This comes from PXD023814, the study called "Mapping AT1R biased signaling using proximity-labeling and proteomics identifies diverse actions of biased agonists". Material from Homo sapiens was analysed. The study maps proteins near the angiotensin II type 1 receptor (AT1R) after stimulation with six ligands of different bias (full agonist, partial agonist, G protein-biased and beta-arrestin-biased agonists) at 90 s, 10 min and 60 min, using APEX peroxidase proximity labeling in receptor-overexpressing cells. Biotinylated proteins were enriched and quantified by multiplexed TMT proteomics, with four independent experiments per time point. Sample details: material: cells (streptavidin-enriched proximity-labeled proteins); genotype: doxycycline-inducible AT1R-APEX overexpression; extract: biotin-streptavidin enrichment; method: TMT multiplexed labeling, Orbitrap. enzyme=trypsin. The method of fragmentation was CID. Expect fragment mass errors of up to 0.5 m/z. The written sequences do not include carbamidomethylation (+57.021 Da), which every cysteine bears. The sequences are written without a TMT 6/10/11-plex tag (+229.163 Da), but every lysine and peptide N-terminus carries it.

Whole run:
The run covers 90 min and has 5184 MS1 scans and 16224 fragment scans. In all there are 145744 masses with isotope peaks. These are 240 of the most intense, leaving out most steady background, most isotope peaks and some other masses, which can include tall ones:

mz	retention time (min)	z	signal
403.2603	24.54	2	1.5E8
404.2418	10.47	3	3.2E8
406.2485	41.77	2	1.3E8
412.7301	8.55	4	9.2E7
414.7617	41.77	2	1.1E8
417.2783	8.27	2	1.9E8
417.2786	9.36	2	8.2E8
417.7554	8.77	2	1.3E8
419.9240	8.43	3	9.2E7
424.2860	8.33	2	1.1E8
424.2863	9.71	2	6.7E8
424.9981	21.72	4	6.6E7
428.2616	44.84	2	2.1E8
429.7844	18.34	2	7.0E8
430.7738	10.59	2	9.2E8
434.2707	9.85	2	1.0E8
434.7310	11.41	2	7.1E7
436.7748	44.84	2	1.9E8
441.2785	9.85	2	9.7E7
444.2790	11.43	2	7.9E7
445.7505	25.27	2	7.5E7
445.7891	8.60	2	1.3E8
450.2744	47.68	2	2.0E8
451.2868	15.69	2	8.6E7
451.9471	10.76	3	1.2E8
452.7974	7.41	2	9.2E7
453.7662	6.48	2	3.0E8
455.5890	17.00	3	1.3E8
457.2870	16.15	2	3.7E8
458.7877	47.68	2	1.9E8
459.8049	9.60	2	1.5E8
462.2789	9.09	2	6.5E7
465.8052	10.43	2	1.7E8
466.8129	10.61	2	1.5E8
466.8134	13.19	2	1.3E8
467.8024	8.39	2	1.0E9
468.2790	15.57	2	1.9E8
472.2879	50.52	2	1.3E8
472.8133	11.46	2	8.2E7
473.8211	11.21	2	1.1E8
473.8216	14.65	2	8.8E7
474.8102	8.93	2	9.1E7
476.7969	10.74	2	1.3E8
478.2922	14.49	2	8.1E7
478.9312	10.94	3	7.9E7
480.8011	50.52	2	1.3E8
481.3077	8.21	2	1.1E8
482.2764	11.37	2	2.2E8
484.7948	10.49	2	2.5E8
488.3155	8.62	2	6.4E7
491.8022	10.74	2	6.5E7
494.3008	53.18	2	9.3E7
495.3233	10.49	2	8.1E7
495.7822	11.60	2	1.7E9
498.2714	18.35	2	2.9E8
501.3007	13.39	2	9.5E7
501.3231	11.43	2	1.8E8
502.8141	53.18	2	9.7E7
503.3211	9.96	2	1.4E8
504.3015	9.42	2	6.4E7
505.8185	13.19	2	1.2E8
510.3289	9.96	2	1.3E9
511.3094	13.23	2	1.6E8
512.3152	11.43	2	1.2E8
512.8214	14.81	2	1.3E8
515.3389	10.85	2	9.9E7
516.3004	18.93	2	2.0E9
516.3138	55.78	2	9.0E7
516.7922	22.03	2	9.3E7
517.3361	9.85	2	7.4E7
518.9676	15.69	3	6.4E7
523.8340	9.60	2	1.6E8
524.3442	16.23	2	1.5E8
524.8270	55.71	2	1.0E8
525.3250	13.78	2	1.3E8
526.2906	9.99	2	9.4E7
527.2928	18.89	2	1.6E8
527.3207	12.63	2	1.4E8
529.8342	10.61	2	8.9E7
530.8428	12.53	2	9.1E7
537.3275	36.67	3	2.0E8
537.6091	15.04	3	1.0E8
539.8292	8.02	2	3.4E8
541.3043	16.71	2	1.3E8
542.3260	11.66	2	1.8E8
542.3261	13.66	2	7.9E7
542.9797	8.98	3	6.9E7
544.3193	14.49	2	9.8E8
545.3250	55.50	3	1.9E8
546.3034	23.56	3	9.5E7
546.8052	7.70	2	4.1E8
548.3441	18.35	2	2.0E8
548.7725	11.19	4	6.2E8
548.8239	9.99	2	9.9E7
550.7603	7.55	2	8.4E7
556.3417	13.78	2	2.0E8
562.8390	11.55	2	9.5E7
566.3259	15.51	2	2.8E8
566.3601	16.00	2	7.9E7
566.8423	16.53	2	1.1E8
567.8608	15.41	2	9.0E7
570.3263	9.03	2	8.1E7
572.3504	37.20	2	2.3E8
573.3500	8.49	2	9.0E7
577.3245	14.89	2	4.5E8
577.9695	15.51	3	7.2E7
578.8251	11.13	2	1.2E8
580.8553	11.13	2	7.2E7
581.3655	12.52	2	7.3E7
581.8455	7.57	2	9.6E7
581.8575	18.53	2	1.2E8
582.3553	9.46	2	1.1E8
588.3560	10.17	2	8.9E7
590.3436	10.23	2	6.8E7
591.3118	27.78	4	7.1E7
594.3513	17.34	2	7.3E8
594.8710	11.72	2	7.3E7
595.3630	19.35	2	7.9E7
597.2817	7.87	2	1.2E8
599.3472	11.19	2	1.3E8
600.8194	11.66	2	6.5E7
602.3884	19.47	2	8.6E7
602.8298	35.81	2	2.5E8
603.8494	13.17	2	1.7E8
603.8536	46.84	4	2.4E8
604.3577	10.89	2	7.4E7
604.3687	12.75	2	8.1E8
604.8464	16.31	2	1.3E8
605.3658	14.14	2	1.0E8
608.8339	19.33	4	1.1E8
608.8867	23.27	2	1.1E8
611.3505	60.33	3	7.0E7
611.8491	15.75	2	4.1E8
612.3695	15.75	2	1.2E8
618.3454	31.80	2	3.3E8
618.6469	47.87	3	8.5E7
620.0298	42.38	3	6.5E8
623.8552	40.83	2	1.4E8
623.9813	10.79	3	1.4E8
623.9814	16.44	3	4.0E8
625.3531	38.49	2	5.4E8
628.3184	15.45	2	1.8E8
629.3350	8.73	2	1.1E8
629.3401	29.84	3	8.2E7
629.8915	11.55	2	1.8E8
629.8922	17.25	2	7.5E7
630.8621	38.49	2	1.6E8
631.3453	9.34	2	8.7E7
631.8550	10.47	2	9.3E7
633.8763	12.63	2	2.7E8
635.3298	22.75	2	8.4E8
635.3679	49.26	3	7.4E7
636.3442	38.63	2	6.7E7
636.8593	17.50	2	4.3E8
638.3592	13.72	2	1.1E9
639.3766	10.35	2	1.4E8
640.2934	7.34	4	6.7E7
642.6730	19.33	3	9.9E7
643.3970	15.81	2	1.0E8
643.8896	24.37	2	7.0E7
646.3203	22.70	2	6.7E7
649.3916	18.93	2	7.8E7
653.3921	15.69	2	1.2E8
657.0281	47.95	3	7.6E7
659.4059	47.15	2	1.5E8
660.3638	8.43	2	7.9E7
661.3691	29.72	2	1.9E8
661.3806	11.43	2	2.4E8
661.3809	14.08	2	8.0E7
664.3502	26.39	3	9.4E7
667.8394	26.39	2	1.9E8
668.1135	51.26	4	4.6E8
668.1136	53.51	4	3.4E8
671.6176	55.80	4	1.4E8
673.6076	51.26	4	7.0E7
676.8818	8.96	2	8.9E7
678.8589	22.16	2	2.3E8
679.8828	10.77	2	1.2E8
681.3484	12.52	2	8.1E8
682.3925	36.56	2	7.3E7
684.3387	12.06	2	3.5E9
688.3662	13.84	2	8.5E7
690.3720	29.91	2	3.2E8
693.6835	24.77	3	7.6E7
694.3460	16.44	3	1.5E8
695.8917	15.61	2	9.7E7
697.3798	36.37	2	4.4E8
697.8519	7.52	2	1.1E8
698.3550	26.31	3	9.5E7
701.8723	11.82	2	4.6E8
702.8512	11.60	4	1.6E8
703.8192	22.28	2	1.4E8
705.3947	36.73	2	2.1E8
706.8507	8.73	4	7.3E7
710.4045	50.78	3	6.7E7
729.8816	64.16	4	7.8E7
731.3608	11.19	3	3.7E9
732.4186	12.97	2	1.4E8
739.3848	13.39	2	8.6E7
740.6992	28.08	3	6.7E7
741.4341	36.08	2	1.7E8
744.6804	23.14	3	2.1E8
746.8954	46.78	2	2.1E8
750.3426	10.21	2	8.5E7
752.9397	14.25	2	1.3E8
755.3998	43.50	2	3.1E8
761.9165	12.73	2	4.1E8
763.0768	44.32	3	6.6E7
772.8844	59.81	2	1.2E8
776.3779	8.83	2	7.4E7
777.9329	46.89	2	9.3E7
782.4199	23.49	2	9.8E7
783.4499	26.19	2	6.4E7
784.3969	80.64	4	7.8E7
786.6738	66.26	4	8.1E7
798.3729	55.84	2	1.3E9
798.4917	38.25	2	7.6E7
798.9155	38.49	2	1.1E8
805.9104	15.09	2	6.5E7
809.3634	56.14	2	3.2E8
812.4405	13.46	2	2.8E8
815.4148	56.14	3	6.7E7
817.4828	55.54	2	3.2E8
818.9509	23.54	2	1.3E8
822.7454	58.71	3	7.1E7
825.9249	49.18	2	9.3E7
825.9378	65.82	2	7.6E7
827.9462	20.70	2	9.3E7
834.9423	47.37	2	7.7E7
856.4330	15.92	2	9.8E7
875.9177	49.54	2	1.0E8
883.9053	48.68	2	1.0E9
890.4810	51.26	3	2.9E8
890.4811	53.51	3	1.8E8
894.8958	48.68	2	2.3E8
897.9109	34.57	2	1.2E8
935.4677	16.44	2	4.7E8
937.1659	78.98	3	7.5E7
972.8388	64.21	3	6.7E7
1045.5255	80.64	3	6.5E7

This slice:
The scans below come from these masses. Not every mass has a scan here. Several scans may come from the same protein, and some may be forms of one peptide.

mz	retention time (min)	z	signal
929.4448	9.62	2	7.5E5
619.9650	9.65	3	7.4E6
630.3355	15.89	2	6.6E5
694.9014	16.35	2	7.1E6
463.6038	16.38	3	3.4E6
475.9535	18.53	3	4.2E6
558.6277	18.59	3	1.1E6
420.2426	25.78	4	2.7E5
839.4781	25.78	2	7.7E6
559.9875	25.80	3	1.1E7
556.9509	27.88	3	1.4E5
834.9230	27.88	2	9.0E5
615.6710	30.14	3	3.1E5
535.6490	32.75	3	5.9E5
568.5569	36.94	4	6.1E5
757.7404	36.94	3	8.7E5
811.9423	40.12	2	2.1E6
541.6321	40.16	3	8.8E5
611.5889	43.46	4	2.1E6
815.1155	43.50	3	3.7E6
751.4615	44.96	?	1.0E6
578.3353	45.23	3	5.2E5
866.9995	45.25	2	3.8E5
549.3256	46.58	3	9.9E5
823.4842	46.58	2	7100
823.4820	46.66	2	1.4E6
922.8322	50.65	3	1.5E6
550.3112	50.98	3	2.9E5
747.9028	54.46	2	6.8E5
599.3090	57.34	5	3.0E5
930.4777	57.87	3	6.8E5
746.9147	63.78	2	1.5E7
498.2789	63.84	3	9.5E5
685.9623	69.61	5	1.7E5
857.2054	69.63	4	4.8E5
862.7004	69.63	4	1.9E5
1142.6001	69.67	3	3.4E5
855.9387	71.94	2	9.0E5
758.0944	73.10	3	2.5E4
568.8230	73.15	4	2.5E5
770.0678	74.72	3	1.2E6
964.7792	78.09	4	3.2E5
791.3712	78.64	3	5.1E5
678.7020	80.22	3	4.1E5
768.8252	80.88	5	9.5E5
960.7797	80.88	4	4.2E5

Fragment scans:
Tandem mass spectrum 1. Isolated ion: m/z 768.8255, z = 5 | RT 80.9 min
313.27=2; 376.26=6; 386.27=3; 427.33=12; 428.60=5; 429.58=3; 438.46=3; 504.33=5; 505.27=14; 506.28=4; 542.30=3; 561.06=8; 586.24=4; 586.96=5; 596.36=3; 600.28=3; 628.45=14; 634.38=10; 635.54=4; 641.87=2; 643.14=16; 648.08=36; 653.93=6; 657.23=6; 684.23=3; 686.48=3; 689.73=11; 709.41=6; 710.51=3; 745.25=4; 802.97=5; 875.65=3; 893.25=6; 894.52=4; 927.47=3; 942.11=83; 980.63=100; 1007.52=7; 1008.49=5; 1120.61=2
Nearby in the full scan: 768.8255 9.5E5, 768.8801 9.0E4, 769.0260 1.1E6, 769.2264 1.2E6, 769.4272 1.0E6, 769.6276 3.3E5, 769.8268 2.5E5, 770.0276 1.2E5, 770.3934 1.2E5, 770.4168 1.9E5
Candidates:
1. GVPIIFADELDDSKPPPSSSMPLILQEEK (confidence 0.90)
Peak labels: b10++ 643.14; y2 505.27; y3 634.38; y1 376.26; b5 709.41; y14++ 893.25; y3 13C 635.54; y2 13C 506.28; b4 596.36; y5 875.65; b5 13C 710.51; b2 386.27; b7 927.47

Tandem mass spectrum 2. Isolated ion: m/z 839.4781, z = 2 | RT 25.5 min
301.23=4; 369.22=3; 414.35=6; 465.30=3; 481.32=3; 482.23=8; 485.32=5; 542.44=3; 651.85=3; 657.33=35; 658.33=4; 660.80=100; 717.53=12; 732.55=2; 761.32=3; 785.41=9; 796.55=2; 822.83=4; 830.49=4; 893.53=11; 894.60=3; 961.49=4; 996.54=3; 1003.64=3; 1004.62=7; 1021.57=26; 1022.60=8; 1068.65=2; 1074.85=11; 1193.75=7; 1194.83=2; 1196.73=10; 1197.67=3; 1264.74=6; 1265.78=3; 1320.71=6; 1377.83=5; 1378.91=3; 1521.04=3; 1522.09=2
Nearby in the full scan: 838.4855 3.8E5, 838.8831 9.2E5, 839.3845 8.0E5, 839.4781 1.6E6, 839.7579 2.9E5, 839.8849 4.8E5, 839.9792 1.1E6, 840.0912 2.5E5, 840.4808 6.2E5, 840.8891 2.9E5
Candidates:
1. ALAGDQPSVQPPLR (confidence 0.99)
Peak labels: b5 657.33; y9 1021.57; y8 893.53; b10 1196.73; b6 785.41; y9 13C 1022.60; y4 482.23; y9-NH3 1004.62; y11 1193.75; y12 1264.74; b2 414.35; b3 485.32; y13 1377.83; b1 301.23; parent-H2O++ 830.49; b5 13C 658.33; b10 13C 1197.67; b4 542.44; y4-NH3 465.30; y9-H2O 1003.64; y8 13C 894.60; y13 13C 1378.91; y11 13C 1194.83; y7 796.55; b9 1068.65

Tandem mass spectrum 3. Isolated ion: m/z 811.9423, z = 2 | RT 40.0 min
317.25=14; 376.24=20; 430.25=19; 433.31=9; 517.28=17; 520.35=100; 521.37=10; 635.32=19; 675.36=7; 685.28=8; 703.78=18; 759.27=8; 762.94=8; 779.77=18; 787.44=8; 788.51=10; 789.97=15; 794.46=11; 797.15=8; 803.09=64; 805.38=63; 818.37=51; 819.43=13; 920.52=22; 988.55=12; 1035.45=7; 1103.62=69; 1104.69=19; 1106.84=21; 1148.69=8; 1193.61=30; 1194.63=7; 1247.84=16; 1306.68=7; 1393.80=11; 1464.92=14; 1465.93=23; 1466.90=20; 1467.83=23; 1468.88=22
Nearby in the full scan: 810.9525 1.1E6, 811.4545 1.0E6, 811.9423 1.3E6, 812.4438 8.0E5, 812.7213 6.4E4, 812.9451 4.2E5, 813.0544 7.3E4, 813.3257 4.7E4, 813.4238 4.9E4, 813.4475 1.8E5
Candidates:
1. SISWDGLDSGK (confidence 0.99)
Peak labels: y3 520.35; b8 1103.62; parent-H2O++ 803.09; y6 805.38; b5 818.37; y9 1193.61; y7 920.52; y1 376.24; b8 13C 1104.69; y4 635.32; b2 430.25; b3 517.28; b10 1247.84; b1 317.25; b5 13C 819.43; b7 988.55; y6-NH3 788.51; y3 13C 521.37; y2 433.31; y6-H2O 787.44; b4-H2O 685.28; y10 1306.68; a4 675.36; y9 13C 1194.63

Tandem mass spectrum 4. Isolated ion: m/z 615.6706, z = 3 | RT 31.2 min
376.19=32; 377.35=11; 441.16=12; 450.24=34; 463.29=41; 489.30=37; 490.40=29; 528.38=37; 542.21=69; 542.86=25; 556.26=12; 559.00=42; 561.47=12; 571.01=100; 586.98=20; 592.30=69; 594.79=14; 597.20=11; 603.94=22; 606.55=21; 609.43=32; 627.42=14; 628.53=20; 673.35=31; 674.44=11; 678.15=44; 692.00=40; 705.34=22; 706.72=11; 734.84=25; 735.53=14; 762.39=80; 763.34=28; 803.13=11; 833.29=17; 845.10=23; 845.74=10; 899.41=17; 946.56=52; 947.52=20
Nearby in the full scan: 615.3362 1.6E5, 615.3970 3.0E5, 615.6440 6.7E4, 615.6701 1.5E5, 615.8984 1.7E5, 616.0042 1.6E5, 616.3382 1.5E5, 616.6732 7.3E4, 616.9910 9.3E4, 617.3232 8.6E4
Candidates:
1. SLQDCLHGIESK (confidence 0.99)
Peak labels: b8++ 571.01; y5 762.39; y3 592.30; b7++ 542.21; b6 946.56; y2 463.29; b10++ 692.00; y6++ 450.24; y1 376.19; b4 673.35; y5 13C 763.34; y4 705.34; y8++ 586.98; b6 13C 947.52; y6 899.41; b5 833.29; b9++ 627.42; b11++ 735.53; b4 13C 674.44; y1 13C 377.35

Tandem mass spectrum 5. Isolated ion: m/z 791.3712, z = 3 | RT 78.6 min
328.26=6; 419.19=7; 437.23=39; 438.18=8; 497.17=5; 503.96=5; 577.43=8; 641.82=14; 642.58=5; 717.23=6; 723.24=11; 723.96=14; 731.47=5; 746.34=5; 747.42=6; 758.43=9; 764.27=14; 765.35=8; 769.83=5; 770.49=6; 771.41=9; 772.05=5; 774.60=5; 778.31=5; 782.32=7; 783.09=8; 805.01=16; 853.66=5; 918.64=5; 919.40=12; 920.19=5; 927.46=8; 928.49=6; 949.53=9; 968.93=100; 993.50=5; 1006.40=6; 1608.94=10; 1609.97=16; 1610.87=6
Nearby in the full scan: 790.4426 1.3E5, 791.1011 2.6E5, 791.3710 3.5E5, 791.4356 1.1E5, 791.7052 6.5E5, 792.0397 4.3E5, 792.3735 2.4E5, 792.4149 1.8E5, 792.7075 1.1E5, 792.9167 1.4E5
Candidates:
1. DLGDGVYGFEYYPMVPGTY (confidence 0.90)
Peak labels: b15++ 968.93; y4 437.23; b12++ 805.01; y7 764.27; b10++ 641.82; b14++ 919.40; b11++ 723.24; b12 1608.94; a6 758.43; b7 949.53; b9++ 577.43; y4 13C 438.18; y8 927.46; y7 13C 765.35; y4-H2O 419.19; b8 1006.40; y7-H2O 746.34; b13++ 853.66; b3-H2O 497.17

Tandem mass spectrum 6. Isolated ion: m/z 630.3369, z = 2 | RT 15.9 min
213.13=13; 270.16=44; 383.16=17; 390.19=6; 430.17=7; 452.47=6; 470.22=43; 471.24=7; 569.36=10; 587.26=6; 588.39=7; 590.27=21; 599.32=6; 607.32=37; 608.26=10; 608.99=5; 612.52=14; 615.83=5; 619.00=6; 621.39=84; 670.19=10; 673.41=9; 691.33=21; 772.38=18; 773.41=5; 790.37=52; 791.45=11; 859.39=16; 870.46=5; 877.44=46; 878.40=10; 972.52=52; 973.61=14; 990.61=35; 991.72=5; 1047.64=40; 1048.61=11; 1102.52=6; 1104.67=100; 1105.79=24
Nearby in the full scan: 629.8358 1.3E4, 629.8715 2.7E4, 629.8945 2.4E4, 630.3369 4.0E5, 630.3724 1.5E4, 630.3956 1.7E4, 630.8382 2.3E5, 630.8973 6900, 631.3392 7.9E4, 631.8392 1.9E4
Candidates:
1. CTVTVSIGGH (confidence 0.99)
Peak labels: b9 1104.67; parent-H2O++ 621.39; b5 790.37; b7-H2O 972.52; b6 877.44; y3 270.16; y5 470.22; b8 1047.64; b7 990.61; b9 13C 1105.79; b4 691.33; b3 590.27; b5-H2O 772.38; y4 383.16; b6-H2O 859.39; b7-H2O 13C 973.61; y2 213.13; b8 13C 1048.61; b5 13C 791.45; y7 670.19; b6 13C 878.40; y6 569.36; b4-H2O 673.41; y5 13C 471.24; b1 390.19; y9 870.46; b7 13C 991.72

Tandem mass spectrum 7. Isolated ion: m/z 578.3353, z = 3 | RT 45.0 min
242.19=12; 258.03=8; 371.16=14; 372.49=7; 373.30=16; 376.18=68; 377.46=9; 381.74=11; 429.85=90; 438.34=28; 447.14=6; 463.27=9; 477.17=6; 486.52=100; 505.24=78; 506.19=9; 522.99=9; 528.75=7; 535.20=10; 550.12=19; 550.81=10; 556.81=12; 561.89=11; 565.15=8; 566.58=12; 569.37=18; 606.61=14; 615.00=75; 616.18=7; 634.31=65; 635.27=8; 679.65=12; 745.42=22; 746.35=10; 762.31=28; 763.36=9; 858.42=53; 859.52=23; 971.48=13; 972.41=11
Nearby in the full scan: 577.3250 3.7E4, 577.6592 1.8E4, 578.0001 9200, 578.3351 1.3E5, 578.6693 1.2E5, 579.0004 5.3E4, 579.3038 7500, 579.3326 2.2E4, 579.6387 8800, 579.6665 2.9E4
Against scan 1, the neutral mass is about 2107.11 Da lighter. The peaks in common include scan 1's y1, y2 and y3.
Candidates:
1. SSMPLILQEEK (confidence 0.99)
Peak labels: b7++ 486.52; b6++ 429.85; y2 505.24; b9++ 615.00; y1 376.18; y3 634.31; b6 858.42; y5++ 438.34; y4 762.31; b6 13C 859.52; b5 745.42; b8++ 550.12; b5++ 373.30; b7 971.48; b10++ 679.65; y4++ 381.74; b3 535.20; b5 13C 746.35; y2 13C 506.19; y4 13C 763.36; y3 13C 635.27; b7-H2O++ 477.17

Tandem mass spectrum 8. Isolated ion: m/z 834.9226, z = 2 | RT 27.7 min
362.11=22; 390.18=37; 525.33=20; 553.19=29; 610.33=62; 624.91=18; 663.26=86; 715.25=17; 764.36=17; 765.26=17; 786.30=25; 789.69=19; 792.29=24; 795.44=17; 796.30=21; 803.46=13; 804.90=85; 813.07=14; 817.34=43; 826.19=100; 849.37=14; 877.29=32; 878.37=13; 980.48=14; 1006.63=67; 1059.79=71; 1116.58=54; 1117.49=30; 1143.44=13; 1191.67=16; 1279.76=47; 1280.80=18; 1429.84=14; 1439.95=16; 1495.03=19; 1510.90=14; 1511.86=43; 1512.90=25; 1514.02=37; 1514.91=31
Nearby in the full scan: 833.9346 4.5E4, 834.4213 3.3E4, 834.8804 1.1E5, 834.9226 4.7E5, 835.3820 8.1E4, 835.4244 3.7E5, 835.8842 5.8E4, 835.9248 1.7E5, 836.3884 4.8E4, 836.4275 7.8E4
Candidates:
1. CYGPGIEGQGVFR (confidence 0.99)
Peak labels: parent-H2O++ 826.19; y6 663.26; y10 1059.79; b7 1006.63; b3 610.33; y11 1116.58; y12 1279.76; b1 390.18; b6 877.29; y11 13C 1117.49; b2 553.19; y7 792.29; a1 362.11; a2 525.33; y12 13C 1280.80; b5 764.36; b9 1191.67; a6 849.37; b6 13C 878.37

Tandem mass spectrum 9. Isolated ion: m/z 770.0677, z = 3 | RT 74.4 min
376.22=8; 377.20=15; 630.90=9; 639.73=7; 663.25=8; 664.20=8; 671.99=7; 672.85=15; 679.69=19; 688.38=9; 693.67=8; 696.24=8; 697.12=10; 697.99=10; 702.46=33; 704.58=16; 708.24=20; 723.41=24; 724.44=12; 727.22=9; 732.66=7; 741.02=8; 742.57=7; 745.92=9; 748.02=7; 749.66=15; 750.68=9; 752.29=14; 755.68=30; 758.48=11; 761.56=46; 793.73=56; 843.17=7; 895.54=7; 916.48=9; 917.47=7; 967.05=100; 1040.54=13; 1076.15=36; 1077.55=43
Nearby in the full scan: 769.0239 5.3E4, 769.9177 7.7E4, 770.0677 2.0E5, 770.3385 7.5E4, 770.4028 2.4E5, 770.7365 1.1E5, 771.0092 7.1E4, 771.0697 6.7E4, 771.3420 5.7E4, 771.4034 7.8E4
Candidates:
1. FPAAGLEQEEFDVFTK plus a sodium ion in place of a proton (+21.982 Da), site not determined (confidence 0.40)
Peak labels: b12++ 793.73; y10++ 761.56; y4 723.41; b1 377.20; y4 13C 724.44; a6 758.48; b14++ 916.48; y9-H2O++ 688.38; y1 376.22; b13++ 843.17

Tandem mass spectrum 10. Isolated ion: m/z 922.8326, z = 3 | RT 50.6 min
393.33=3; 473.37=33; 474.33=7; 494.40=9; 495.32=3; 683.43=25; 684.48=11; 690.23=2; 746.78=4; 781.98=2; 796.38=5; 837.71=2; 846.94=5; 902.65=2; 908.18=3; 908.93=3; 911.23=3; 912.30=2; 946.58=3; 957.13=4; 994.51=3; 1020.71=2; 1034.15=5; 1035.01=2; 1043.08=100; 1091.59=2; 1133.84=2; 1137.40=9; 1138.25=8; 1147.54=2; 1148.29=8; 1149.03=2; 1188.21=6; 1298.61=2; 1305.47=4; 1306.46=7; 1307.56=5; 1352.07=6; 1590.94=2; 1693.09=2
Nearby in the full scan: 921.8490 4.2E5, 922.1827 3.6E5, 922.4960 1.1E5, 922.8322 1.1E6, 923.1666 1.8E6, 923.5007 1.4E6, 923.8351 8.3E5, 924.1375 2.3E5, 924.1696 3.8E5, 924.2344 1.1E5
Candidates: no reliable match

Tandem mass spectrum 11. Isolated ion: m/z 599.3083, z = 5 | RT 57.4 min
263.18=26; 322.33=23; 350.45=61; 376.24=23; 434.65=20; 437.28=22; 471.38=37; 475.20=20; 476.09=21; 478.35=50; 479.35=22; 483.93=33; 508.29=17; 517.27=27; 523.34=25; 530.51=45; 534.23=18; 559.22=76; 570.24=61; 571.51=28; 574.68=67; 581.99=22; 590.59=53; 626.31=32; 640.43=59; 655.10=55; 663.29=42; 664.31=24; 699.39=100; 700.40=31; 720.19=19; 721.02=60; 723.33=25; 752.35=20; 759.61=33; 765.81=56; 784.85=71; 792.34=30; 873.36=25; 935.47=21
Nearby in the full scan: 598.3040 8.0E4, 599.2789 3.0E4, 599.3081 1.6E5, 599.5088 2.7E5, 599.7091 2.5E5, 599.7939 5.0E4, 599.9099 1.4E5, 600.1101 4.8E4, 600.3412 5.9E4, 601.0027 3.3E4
Candidates:
1. LQVEPAVDTSGVQCYGPGIEGQGVFR (confidence 0.90)
Peak labels: b4 699.39; y14++ 784.85; b3 570.24; y12++ 640.43; y4 478.35; y10++ 530.51; y6 663.29; b2 471.38; b4 13C 700.40; y7 792.34; y2 322.33; y4 13C 479.35; y13++ 720.19

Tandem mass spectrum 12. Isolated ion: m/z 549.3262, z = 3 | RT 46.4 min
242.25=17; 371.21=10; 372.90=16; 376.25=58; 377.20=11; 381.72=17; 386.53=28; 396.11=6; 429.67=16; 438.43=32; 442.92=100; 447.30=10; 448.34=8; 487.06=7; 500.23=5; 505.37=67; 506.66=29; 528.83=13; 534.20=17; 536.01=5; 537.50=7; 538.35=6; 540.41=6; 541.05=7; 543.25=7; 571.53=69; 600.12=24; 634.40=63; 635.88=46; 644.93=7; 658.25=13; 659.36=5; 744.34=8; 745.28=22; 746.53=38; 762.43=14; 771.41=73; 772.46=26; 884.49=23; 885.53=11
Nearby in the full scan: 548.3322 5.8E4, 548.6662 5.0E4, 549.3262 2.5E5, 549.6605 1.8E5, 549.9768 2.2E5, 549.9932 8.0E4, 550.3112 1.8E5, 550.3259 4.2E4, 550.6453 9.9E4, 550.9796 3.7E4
Against scan 7, the neutral mass is about 87.03 Da lighter. Recurring here: scan 7's y1, y2, y3, y4, y4++ and y5++. Shifted by that mass, divided by the ion's charge: that scan's b5 to 658.25 (b4 here), b6 to 771.41 (b5 here), b6++ to 386.53 (b5++ here), b7 to 884.49 (b6 here), b7++ to 442.92 (b6++ here).
Candidates:
1. SMPLILQEEK (confidence 0.99)
Peak labels: b6++ 442.92; b5 771.41; b8++ 571.53; y2 505.37; y3 634.40; y1 376.25; b9++ 635.88; y5++ 438.43; b7++ 506.66; b5++ 386.53; b5 13C 772.46; y8++ 600.12; b6 884.49; y4-NH3 745.28; y4++ 381.72; y4 762.43; b4 658.25; y1 13C 377.20; b6 13C 885.53; y4-H2O 744.34; b4 13C 659.36

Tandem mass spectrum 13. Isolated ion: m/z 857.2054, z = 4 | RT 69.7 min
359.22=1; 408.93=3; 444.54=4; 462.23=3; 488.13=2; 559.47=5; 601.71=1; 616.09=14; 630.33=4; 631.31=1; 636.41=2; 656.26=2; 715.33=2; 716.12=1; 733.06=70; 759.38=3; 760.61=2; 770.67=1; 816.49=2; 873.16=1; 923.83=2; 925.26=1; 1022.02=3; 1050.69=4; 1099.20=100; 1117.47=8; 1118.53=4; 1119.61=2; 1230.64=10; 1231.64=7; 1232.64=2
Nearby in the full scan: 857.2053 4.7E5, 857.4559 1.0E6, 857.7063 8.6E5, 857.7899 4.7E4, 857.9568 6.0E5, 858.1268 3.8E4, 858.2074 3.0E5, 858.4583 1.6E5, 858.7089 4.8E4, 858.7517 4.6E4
Candidates:
1. TMPAEGADDIPGPVTWEPRPENSIFLK (confidence 0.90)
Peak labels: y17+++ 733.06; y13+++ or b10++ 616.09; b10 1230.64; b9 1117.47; b10 13C 1231.64; b9 13C 1118.53; b4 630.33; b5 759.38; y15++ 1022.02; b2 462.23; b6++ 408.93; y13++ 923.83; y3 636.41; b4 13C 631.31

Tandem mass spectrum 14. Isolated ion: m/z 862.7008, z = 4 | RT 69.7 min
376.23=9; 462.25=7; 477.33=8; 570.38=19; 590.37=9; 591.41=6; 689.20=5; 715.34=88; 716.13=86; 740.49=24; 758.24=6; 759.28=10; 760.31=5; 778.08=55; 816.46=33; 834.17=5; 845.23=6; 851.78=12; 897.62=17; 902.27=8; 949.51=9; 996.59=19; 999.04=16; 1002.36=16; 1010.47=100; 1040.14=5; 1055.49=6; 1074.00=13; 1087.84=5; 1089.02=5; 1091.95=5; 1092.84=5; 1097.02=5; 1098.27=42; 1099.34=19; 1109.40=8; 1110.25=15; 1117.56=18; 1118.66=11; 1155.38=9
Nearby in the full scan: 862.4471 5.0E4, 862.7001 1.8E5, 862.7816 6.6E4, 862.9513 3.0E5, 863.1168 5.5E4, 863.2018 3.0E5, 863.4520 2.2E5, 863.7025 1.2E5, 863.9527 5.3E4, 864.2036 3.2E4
Candidates: unassigned

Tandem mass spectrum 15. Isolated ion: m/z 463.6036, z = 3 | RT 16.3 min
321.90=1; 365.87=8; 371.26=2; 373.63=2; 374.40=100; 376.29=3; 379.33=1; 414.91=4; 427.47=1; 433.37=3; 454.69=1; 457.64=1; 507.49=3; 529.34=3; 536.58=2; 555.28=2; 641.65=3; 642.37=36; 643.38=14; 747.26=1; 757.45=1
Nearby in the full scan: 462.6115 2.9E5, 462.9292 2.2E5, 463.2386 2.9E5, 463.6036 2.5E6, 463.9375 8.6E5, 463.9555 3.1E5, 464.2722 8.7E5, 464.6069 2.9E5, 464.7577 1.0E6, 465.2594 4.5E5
Candidates:
1. VEAIPNCK (confidence 0.95)
Peak labels: y4++ 374.40; b4 642.37; b4 13C 643.38; y4-NH3++ 365.87; b3 529.34; y1 376.29; b7++ 507.49

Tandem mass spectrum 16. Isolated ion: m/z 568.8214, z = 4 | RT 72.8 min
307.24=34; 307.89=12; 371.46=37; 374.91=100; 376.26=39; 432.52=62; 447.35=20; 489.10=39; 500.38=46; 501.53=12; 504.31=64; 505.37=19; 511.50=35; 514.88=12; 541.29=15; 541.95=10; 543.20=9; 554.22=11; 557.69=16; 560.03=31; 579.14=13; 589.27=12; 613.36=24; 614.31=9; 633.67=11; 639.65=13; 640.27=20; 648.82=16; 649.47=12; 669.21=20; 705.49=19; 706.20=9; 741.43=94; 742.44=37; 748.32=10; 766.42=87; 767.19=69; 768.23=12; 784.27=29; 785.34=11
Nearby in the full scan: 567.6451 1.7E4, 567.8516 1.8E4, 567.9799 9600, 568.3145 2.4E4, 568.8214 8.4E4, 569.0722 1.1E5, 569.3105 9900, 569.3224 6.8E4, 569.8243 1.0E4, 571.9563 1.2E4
Candidates:
1. GNVLQPEESLLDPFGAK (confidence 0.99)
Peak labels: y5++ 374.91; b5 741.43; y12++ 766.42; y3 504.31; b3 500.38; y1 376.26; b5 13C 742.44; b4 613.36; y2 447.35; b11++ 705.49; y3 13C 505.37; b10++ 648.82; b3 13C 501.53; y5 748.32; b4 13C 614.31

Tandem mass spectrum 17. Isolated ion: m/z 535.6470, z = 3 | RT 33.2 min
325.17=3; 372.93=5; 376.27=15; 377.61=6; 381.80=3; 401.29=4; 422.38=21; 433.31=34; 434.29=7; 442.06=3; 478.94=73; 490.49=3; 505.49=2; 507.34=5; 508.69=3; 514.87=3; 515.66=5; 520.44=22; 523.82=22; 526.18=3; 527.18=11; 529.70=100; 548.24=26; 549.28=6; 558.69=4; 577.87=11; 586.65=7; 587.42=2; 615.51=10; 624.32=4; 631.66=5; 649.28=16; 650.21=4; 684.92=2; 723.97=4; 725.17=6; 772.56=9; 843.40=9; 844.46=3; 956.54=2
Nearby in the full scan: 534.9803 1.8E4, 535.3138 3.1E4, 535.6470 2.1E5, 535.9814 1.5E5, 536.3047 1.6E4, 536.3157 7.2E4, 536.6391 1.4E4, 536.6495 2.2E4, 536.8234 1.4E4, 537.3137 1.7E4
Candidates:
1. ENISVALTDGK (confidence 0.99)
Peak labels: b7++ 478.94; y2 433.31; y3 548.24; b8-H2O++ 520.44; b6++ 422.38; y4 649.28; y1 376.27; b9-H2O++ 577.87; b10++ 615.51; b6 843.40; b5 772.56; y2 13C 434.29; y3 13C 549.28; y4 13C 650.21; y5++ 381.80; b6 13C 844.46; b7 956.54

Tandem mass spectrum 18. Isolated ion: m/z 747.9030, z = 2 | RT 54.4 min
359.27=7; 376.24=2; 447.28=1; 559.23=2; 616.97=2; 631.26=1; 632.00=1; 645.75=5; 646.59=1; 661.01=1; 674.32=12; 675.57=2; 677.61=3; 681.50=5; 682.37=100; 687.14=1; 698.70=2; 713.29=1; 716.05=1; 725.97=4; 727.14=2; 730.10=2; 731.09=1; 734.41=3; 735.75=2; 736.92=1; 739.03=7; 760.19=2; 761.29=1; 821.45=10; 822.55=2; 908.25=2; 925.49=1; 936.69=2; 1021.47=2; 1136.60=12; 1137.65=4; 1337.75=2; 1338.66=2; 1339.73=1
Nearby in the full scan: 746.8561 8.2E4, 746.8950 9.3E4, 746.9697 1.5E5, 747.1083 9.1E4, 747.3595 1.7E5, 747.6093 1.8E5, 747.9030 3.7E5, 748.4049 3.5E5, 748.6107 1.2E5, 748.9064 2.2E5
Candidates:
1. ETVDSFLDLAR (confidence 0.99)
Peak labels: y10 or b8 1136.60; b4 674.32; y7 821.45; parent-H2O++ 739.03; y6 734.41; y7 13C 822.55

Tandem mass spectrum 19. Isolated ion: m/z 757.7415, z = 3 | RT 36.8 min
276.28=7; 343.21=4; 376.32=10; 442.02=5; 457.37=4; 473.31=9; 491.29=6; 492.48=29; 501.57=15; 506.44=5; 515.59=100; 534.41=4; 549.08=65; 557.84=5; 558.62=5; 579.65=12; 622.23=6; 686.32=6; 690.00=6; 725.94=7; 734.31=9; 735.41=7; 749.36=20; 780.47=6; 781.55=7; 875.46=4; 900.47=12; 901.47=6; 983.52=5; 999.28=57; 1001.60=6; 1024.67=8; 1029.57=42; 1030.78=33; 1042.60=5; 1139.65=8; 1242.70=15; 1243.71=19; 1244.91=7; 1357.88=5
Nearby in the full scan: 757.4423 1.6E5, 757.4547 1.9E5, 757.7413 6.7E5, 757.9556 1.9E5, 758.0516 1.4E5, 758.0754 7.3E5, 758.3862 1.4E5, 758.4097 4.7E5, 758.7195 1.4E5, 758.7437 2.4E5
Candidates:
1. NLPCSVTLQPGPEDTGK (confidence 0.99)
Peak labels: y8++ 515.59; b8-H2O++ 549.08; y8 1029.57; b9 1242.70; b7++ 501.57; y9++ 579.65; b6 900.47; y1 376.32; y9-H2O 1139.65; b6 13C 901.47; b11-H2O++ 690.00; b7 1001.60; b8++ 557.84; y8-H2O++ 506.44; b7-H2O 983.52; b2 457.37; y6 875.46; y3 534.41

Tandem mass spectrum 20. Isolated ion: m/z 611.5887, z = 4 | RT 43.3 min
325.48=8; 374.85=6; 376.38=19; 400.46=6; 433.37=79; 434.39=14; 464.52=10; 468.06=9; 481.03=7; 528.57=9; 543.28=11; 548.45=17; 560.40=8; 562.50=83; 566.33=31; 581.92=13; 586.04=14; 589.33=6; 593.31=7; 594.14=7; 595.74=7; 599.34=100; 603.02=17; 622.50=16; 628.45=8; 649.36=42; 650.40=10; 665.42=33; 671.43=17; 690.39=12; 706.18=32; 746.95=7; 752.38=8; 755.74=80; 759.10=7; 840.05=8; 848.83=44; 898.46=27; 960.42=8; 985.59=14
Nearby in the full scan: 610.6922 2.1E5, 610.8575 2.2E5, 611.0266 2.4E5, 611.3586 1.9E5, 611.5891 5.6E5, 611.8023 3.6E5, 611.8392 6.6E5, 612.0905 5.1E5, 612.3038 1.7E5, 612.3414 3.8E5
Candidates:
1. EAIQQQQNQLVWVSEGK (confidence 0.99)
Peak labels: y3 562.50; b11++ 755.74; y2 433.37; b12++ 848.83; y4 or b9++ 649.36; b10++ 706.18; b13++ 898.46; y1 376.38; b4 671.43; y2 13C 434.39; b3 543.28; b6++ 464.52; b7++ 528.57; y6++ 468.06; y4++ 325.48; y11++ 759.10; y5++ 374.85; b5++ 400.46

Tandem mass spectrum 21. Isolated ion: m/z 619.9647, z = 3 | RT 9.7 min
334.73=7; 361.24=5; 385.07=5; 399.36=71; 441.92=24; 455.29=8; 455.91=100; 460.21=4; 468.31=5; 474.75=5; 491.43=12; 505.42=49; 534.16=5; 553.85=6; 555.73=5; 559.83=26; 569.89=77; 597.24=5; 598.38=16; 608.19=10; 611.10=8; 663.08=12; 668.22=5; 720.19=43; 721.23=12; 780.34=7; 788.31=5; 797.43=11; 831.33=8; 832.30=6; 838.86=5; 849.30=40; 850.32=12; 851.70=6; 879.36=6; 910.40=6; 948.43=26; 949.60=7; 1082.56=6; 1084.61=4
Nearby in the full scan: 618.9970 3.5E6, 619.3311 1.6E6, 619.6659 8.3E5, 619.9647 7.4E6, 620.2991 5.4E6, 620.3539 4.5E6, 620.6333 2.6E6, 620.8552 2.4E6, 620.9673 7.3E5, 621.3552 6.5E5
Candidates:
1. THEAEIVEGENHTY (confidence 0.99)
Peak labels: b6++ 455.91; b8++ 569.89; b5++ 399.36; b7++ 505.42; y6 720.19; y7 849.30; y8 948.43; b13+++ 559.83; b9++ 598.38; y7 13C 850.32; y6 13C 721.23; y5 or b10++ 663.08; b5 797.43; y7-H2O 831.33; y8 13C 949.60; b4++ 334.73; b6 910.40; y4 534.16; y8++ 474.75; b12++ 788.31; b2 468.31; b3 597.24; b13++ 838.86; b4 668.22

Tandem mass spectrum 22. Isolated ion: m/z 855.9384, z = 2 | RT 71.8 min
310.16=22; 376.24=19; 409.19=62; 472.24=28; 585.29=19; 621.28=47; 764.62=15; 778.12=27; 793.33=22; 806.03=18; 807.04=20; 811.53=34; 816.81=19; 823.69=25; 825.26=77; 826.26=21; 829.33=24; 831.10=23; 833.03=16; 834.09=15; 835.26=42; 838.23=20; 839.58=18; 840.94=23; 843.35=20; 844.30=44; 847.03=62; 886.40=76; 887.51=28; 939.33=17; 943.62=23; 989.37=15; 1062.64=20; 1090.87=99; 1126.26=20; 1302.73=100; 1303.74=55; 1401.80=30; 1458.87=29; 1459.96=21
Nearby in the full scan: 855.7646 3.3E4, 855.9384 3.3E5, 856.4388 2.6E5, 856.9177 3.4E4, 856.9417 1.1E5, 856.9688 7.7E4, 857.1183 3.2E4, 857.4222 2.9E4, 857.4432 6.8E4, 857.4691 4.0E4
Candidates:
1. LEIWDGFPDVGPH (confidence 0.99)
Peak labels: b9 1302.73; b7 1090.87; y8 825.26; b5 886.40; parent-H2O++ 847.03; y4 409.19; b9 13C 1303.74; y6 621.28; b10 1401.80; b11 1458.87; b2 472.24; b5 13C 887.51; b6 943.62; y3 310.16; y8 13C 826.26; b11 13C 1459.96; a7 1062.64; y10 1126.26; b3 585.29

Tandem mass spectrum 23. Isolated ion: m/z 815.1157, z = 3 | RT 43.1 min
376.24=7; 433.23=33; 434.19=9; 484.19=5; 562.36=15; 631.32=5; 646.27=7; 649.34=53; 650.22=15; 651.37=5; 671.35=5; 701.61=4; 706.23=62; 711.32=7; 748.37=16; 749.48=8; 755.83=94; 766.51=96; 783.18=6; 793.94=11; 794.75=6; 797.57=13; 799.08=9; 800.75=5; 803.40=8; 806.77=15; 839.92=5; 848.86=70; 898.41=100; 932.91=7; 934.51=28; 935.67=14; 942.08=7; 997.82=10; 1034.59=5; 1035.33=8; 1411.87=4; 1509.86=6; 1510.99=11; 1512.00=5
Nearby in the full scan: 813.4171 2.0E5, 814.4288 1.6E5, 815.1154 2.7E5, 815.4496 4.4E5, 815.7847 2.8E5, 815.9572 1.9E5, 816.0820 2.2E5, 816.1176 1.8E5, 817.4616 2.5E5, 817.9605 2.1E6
Same neutral mass as scan 20, in a different charge state and at about the same time. Shared peaks include that scan's b4, b10++, b11++, b12++, b13++, y1, y2 and y3.
Candidates:
1. EAIQQQQNQLVWVSEGK (confidence 0.99)
Peak labels: b13++ 898.41; b11++ 755.83; b12++ 848.86; b10++ 706.23; y4 649.34; y2 433.23; y6 934.51; y5 748.37; y3 562.36; y4 13C 650.22; y6 13C 935.67; y2 13C 434.19; y5 13C 749.48; y1 376.24; b11 1509.86; b4 671.35; y4-H2O 631.32

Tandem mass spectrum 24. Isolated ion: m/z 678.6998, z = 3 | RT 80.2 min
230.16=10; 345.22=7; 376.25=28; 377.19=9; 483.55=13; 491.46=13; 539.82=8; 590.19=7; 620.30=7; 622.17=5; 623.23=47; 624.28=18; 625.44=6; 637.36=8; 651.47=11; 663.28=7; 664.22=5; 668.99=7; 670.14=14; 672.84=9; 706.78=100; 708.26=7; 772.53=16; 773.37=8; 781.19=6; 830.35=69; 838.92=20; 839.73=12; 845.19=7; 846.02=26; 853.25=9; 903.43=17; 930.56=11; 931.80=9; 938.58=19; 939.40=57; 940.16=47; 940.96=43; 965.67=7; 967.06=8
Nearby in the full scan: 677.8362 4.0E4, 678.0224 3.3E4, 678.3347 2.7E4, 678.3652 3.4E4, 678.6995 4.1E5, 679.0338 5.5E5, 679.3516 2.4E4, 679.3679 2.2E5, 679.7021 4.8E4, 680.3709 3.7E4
Candidates: no confident match

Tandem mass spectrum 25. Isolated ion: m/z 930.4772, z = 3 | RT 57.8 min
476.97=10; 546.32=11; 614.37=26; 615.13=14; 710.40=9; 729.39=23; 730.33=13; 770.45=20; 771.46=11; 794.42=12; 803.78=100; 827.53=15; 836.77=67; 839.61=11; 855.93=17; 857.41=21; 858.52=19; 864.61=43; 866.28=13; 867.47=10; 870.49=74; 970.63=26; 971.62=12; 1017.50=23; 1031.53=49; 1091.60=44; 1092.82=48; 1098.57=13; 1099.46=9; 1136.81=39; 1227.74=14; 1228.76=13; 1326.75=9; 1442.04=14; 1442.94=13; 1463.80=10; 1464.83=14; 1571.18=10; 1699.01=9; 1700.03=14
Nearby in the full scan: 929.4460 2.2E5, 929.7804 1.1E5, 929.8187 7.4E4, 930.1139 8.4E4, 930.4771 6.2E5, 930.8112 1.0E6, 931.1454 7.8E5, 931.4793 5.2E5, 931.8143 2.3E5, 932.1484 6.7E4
Candidates:
1. WSGPLSLQEVDEQPQHPLHVTY (confidence 0.99)
Peak labels: b19+++ 803.78; b21+++ 870.49; b20+++ 836.77; y9 1091.60; b7 970.63; y5-H2O or b9++ 614.37; y6 729.39; b6 857.41; b5 770.45; b9 1227.74; b8 1098.57; b9 13C 1228.76; y6 13C 730.33; y7 866.28; b7 13C 971.62; y9++ 546.32; b6-H2O 839.61; b5 13C 771.46; y12 1463.80; b8 13C 1099.46; b10 1326.75; b13 1699.01

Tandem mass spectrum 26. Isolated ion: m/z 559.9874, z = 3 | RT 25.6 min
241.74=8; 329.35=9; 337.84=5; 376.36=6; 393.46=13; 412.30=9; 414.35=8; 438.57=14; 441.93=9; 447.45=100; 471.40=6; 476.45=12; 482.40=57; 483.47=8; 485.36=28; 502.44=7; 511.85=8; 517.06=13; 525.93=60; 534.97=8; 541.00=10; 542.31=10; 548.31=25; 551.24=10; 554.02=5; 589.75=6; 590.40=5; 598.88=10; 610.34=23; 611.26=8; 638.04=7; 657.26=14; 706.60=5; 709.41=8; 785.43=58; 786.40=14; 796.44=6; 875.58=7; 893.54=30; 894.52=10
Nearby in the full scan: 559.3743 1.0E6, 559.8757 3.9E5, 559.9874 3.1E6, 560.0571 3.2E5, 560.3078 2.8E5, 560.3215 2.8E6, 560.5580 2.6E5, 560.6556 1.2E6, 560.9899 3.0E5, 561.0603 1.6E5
Same neutral mass as scan 2, at another charge and at about the same time. Shared peaks include that scan's b2, b3, b4, b5, b6, y4, y7 and y8.
Candidates:
1. ALAGDQPSVQPPLR (confidence 0.99)
Peak labels: y8++ 447.45; b9-H2O++ 525.93; b6 785.43; y4 482.40; y8 893.54; b3 485.36; y5 610.34; b6 13C 786.40; b5 657.26; b8-H2O++ 476.45; b10++ 598.88; b4 542.31; y8 13C 894.52; b5++ 329.35; b7++ 441.93; y6 709.41; b9++ 534.97; y5 13C 611.26; y4++ 241.74; b2 414.35; y4 13C 483.47; y9-H2O++ 502.44; y8-H2O 875.58; b10-H2O++ 589.75; y7 796.44; parent-H2O+++ 554.02

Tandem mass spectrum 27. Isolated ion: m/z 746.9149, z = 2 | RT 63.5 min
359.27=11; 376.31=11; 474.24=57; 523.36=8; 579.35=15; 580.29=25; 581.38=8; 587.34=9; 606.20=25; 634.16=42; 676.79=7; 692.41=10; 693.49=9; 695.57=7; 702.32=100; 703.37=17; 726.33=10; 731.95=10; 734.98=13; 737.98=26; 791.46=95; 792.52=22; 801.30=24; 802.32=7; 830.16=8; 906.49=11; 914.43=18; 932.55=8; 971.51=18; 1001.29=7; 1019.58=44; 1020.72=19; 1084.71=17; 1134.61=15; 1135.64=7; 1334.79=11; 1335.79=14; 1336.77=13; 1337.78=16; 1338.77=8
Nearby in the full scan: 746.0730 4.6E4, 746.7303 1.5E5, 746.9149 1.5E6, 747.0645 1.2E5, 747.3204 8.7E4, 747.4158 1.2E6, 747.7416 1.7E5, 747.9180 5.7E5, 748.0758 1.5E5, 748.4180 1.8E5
Candidates:
1. EDLDVLGLSFR (confidence 0.99)
Peak labels: b4 702.32; y7 791.46; b2 474.24; y9 1019.58; parent-H2O++ 737.98; b5 801.30; y7 13C 792.52; y9 13C 1020.72; b6 914.43; b7 971.51; b4 13C 703.37; b8 1084.71; y5 579.35; y10 1134.61; y8 906.49; b1 359.27; y6 692.41; b3 587.34; b5 13C 802.32; y10 13C 1135.64

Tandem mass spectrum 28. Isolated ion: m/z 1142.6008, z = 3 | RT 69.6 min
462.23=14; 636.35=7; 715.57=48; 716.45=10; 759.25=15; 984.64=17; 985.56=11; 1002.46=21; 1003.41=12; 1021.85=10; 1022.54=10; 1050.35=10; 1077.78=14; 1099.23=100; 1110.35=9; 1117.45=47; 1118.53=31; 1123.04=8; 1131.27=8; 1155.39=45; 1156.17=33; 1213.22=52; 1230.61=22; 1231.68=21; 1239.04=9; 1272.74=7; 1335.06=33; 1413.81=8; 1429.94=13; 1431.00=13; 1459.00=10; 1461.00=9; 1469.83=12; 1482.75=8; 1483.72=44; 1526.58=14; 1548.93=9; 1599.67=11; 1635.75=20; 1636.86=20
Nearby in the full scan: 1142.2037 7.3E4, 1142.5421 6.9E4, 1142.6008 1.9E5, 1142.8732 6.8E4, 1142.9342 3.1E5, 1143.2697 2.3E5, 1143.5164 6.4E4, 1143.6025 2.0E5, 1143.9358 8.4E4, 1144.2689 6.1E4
Same neutral mass as scan 13, at another charge and at about the same time. Recurring here: that scan's b2, b5, b9, b10, y3 and y15++.
Candidates:
1. TMPAEGADDIPGPVTWEPRPENSIFLK (confidence 0.90)
Peak labels: y10++ 715.57; b9 1117.45; y18++ 1155.39; b9 13C 1118.53; b10 1230.61; b10 13C 1231.68; b8 1002.46; b5 759.25; b2 462.23; y10 1429.94; y10 13C 1431.00; b8 13C 1003.41; y15++ 1021.85; y16++ 1050.35; b21++ 1239.04; y25++ 1482.75; y3 636.35

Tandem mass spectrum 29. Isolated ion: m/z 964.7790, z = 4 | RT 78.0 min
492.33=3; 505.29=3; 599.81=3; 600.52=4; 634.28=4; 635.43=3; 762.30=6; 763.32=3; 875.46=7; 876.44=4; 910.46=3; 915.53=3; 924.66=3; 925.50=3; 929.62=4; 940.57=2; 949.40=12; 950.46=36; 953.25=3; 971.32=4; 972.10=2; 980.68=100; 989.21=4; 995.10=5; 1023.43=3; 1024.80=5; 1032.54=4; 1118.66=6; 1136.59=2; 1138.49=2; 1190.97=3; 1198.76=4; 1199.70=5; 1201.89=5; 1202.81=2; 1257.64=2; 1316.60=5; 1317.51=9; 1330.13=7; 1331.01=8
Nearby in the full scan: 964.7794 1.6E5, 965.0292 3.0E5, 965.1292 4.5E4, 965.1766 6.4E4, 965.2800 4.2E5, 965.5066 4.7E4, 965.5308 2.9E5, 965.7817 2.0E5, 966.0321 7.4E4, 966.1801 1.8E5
Against scan 1, this peptide measures about 16.00 Da heavier. Recurring here: that scan's y2, y3 and y5.
Candidates:
1. GVPIIFADELDDSKPPPSSSM[+15.9949]PLILQEEK (confidence 0.90)
Peak labels: y15++ 949.40; y5 875.46; y4 762.30; y5 13C 876.44; y3 634.28; y8 1198.76; y2 505.29; y8++ 599.81; y4 13C 763.32

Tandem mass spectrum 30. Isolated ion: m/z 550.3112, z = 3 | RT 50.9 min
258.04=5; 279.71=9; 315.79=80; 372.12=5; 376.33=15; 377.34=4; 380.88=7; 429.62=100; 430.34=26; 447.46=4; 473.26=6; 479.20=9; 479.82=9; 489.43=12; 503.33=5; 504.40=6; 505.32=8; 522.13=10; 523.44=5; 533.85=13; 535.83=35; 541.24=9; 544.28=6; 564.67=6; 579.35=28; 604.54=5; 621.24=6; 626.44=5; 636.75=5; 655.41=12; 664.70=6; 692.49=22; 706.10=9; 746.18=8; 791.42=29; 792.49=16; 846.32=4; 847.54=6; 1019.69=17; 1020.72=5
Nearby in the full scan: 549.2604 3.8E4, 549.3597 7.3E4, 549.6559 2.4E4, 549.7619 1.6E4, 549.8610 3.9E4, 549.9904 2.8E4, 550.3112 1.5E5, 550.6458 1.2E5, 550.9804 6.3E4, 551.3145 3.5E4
Against scan 27, the neutral mass is about 156.10 Da heavier. Recurring here: that scan's y5, y6, y7 and y9.
Candidates:
1. REDLDVLGLSFR (confidence 0.99)
Peak labels: b5++ 429.62; b3++ 315.79; b7++ 535.83; y7 791.42; y5 579.35; y6 692.49; y9 1019.69; y7 13C 792.49; b10-H2O++ 655.41; y4 522.13; b6++ 479.20; y4-NH3 505.32; y4-H2O 504.40; b10++ 664.70; b8++ 564.67; y9 13C 1020.72

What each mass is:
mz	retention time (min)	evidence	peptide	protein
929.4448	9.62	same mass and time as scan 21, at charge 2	THEAEIVEGENHTY	FLNA
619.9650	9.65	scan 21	THEAEIVEGENHTY	FLNA
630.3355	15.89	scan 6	CTVTVSIGGH	FLNA
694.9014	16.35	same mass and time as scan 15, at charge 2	VEAIPNCK	SLC1A4
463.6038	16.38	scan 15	VEAIPNCK	SLC1A4
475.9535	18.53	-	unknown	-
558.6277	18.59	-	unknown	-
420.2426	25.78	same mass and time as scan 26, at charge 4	ALAGDQPSVQPPLR	FLNA
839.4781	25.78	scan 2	ALAGDQPSVQPPLR	FLNA
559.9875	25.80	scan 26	ALAGDQPSVQPPLR	FLNA
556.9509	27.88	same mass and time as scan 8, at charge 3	CYGPGIEGQGVFR	FLNA
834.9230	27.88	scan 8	CYGPGIEGQGVFR	FLNA
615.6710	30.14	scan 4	SLQDCLHGIESK	CPSF6
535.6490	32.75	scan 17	ENISVALTDGK	BMP2K
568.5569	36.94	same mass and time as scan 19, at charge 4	NLPCSVTLQPGPEDTGK	ARRB2 (or a close relative)
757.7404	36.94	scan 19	NLPCSVTLQPGPEDTGK	ARRB2 (or a close relative)
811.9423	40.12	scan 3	SISWDGLDSGK	PEBP1
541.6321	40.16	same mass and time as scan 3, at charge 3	SISWDGLDSGK	PEBP1
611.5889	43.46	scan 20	EAIQQQQNQLVWVSEGK	TJP1
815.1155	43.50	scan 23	EAIQQQQNQLVWVSEGK	TJP1
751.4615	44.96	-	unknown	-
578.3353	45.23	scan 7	SSMPLILQEEK	DAG1
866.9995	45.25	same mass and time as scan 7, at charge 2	SSMPLILQEEK	DAG1
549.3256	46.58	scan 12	SMPLILQEEK	DAG1
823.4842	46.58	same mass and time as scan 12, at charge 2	SMPLILQEEK	DAG1
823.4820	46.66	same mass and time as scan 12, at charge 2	SMPLILQEEK	DAG1
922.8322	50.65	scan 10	unknown	-
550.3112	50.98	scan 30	REDLDVLGLSFR	ARRB2
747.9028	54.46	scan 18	ETVDSFLDLAR	SLC1A4
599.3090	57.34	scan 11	LQVEPAVDTSGVQCYGPGIEGQGVFR	FLNA
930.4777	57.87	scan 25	WSGPLSLQEVDEQPQHPLHVTY	PEBP1
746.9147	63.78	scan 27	EDLDVLGLSFR	ARRB2
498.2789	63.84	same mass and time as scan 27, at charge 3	EDLDVLGLSFR	ARRB2
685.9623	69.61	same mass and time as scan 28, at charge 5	TMPAEGADDIPGPVTWEPRPENSIFLK	IGF1R
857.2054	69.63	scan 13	TMPAEGADDIPGPVTWEPRPENSIFLK	IGF1R
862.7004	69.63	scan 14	unknown	-
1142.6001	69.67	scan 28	TMPAEGADDIPGPVTWEPRPENSIFLK	IGF1R
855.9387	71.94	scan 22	LEIWDGFPDVGPH	NRP1
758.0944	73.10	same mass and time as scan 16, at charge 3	GNVLQPEESLLDPFGAK	BMP2K
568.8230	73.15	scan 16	GNVLQPEESLLDPFGAK	BMP2K
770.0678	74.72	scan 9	FPAAGLEQEEFDVFTK with a sodium ion in place of a proton (+21.982 Da); the site is not settled (only a guess)	BMP2K, if the peptide is right
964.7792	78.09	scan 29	GVPIIFADELDDSKPPPSSSM[+15.9949]PLILQEEK	DAG1
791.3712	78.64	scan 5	DLGDGVYGFEYYPMVPGTY	FLNA
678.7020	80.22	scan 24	unknown	-
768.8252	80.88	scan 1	GVPIIFADELDDSKPPPSSSMPLILQEEK	DAG1
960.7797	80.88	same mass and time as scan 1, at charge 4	GVPIIFADELDDSKPPPSSSMPLILQEEK	DAG1

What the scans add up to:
- Scans 1, 7, 12 and 29: 3 peptides of Dystroglycan 1 (DAG1, Q14118). These scans cover residues 795-823 of its 895 residues.
- Scans 2, 5, 6, 8, 11, 21 and 26: 6 peptides of Filamin-A (FLNA, P21333). These scans cover residues 532-550, 1247-1272, 1645-1654, 1740-1753 and 2185-2198 of its 2647 residues.
- Scans 3 and 25: 2 peptides of Phosphatidylethanolamine-binding protein 1 (PEBP1, P30086). These scans cover residues 8-29 and 52-62 of its 187 residues.
- Scans 15 and 18: 2 peptides of Neutral amino acid transporter A (SLC1A4, P43007). These scans cover residues 166-176 and 494-501 of its 532 residues.
- Scans 16 and 17: 2 peptides of BMP-2-inducible protein kinase (BMP2K, Q9NSY1). These scans cover residues 1043-1053 and 1056-1072 of its 1161 residues. Scan 9 may belong here too.
- Scans 19, 27 and 30: 3 peptides of Beta-arrestin-2 (ARRB2, P32121). These scans cover residues 66-77 and 123-139 of its 409 residues. 1 of the peptides could also come from a close relative.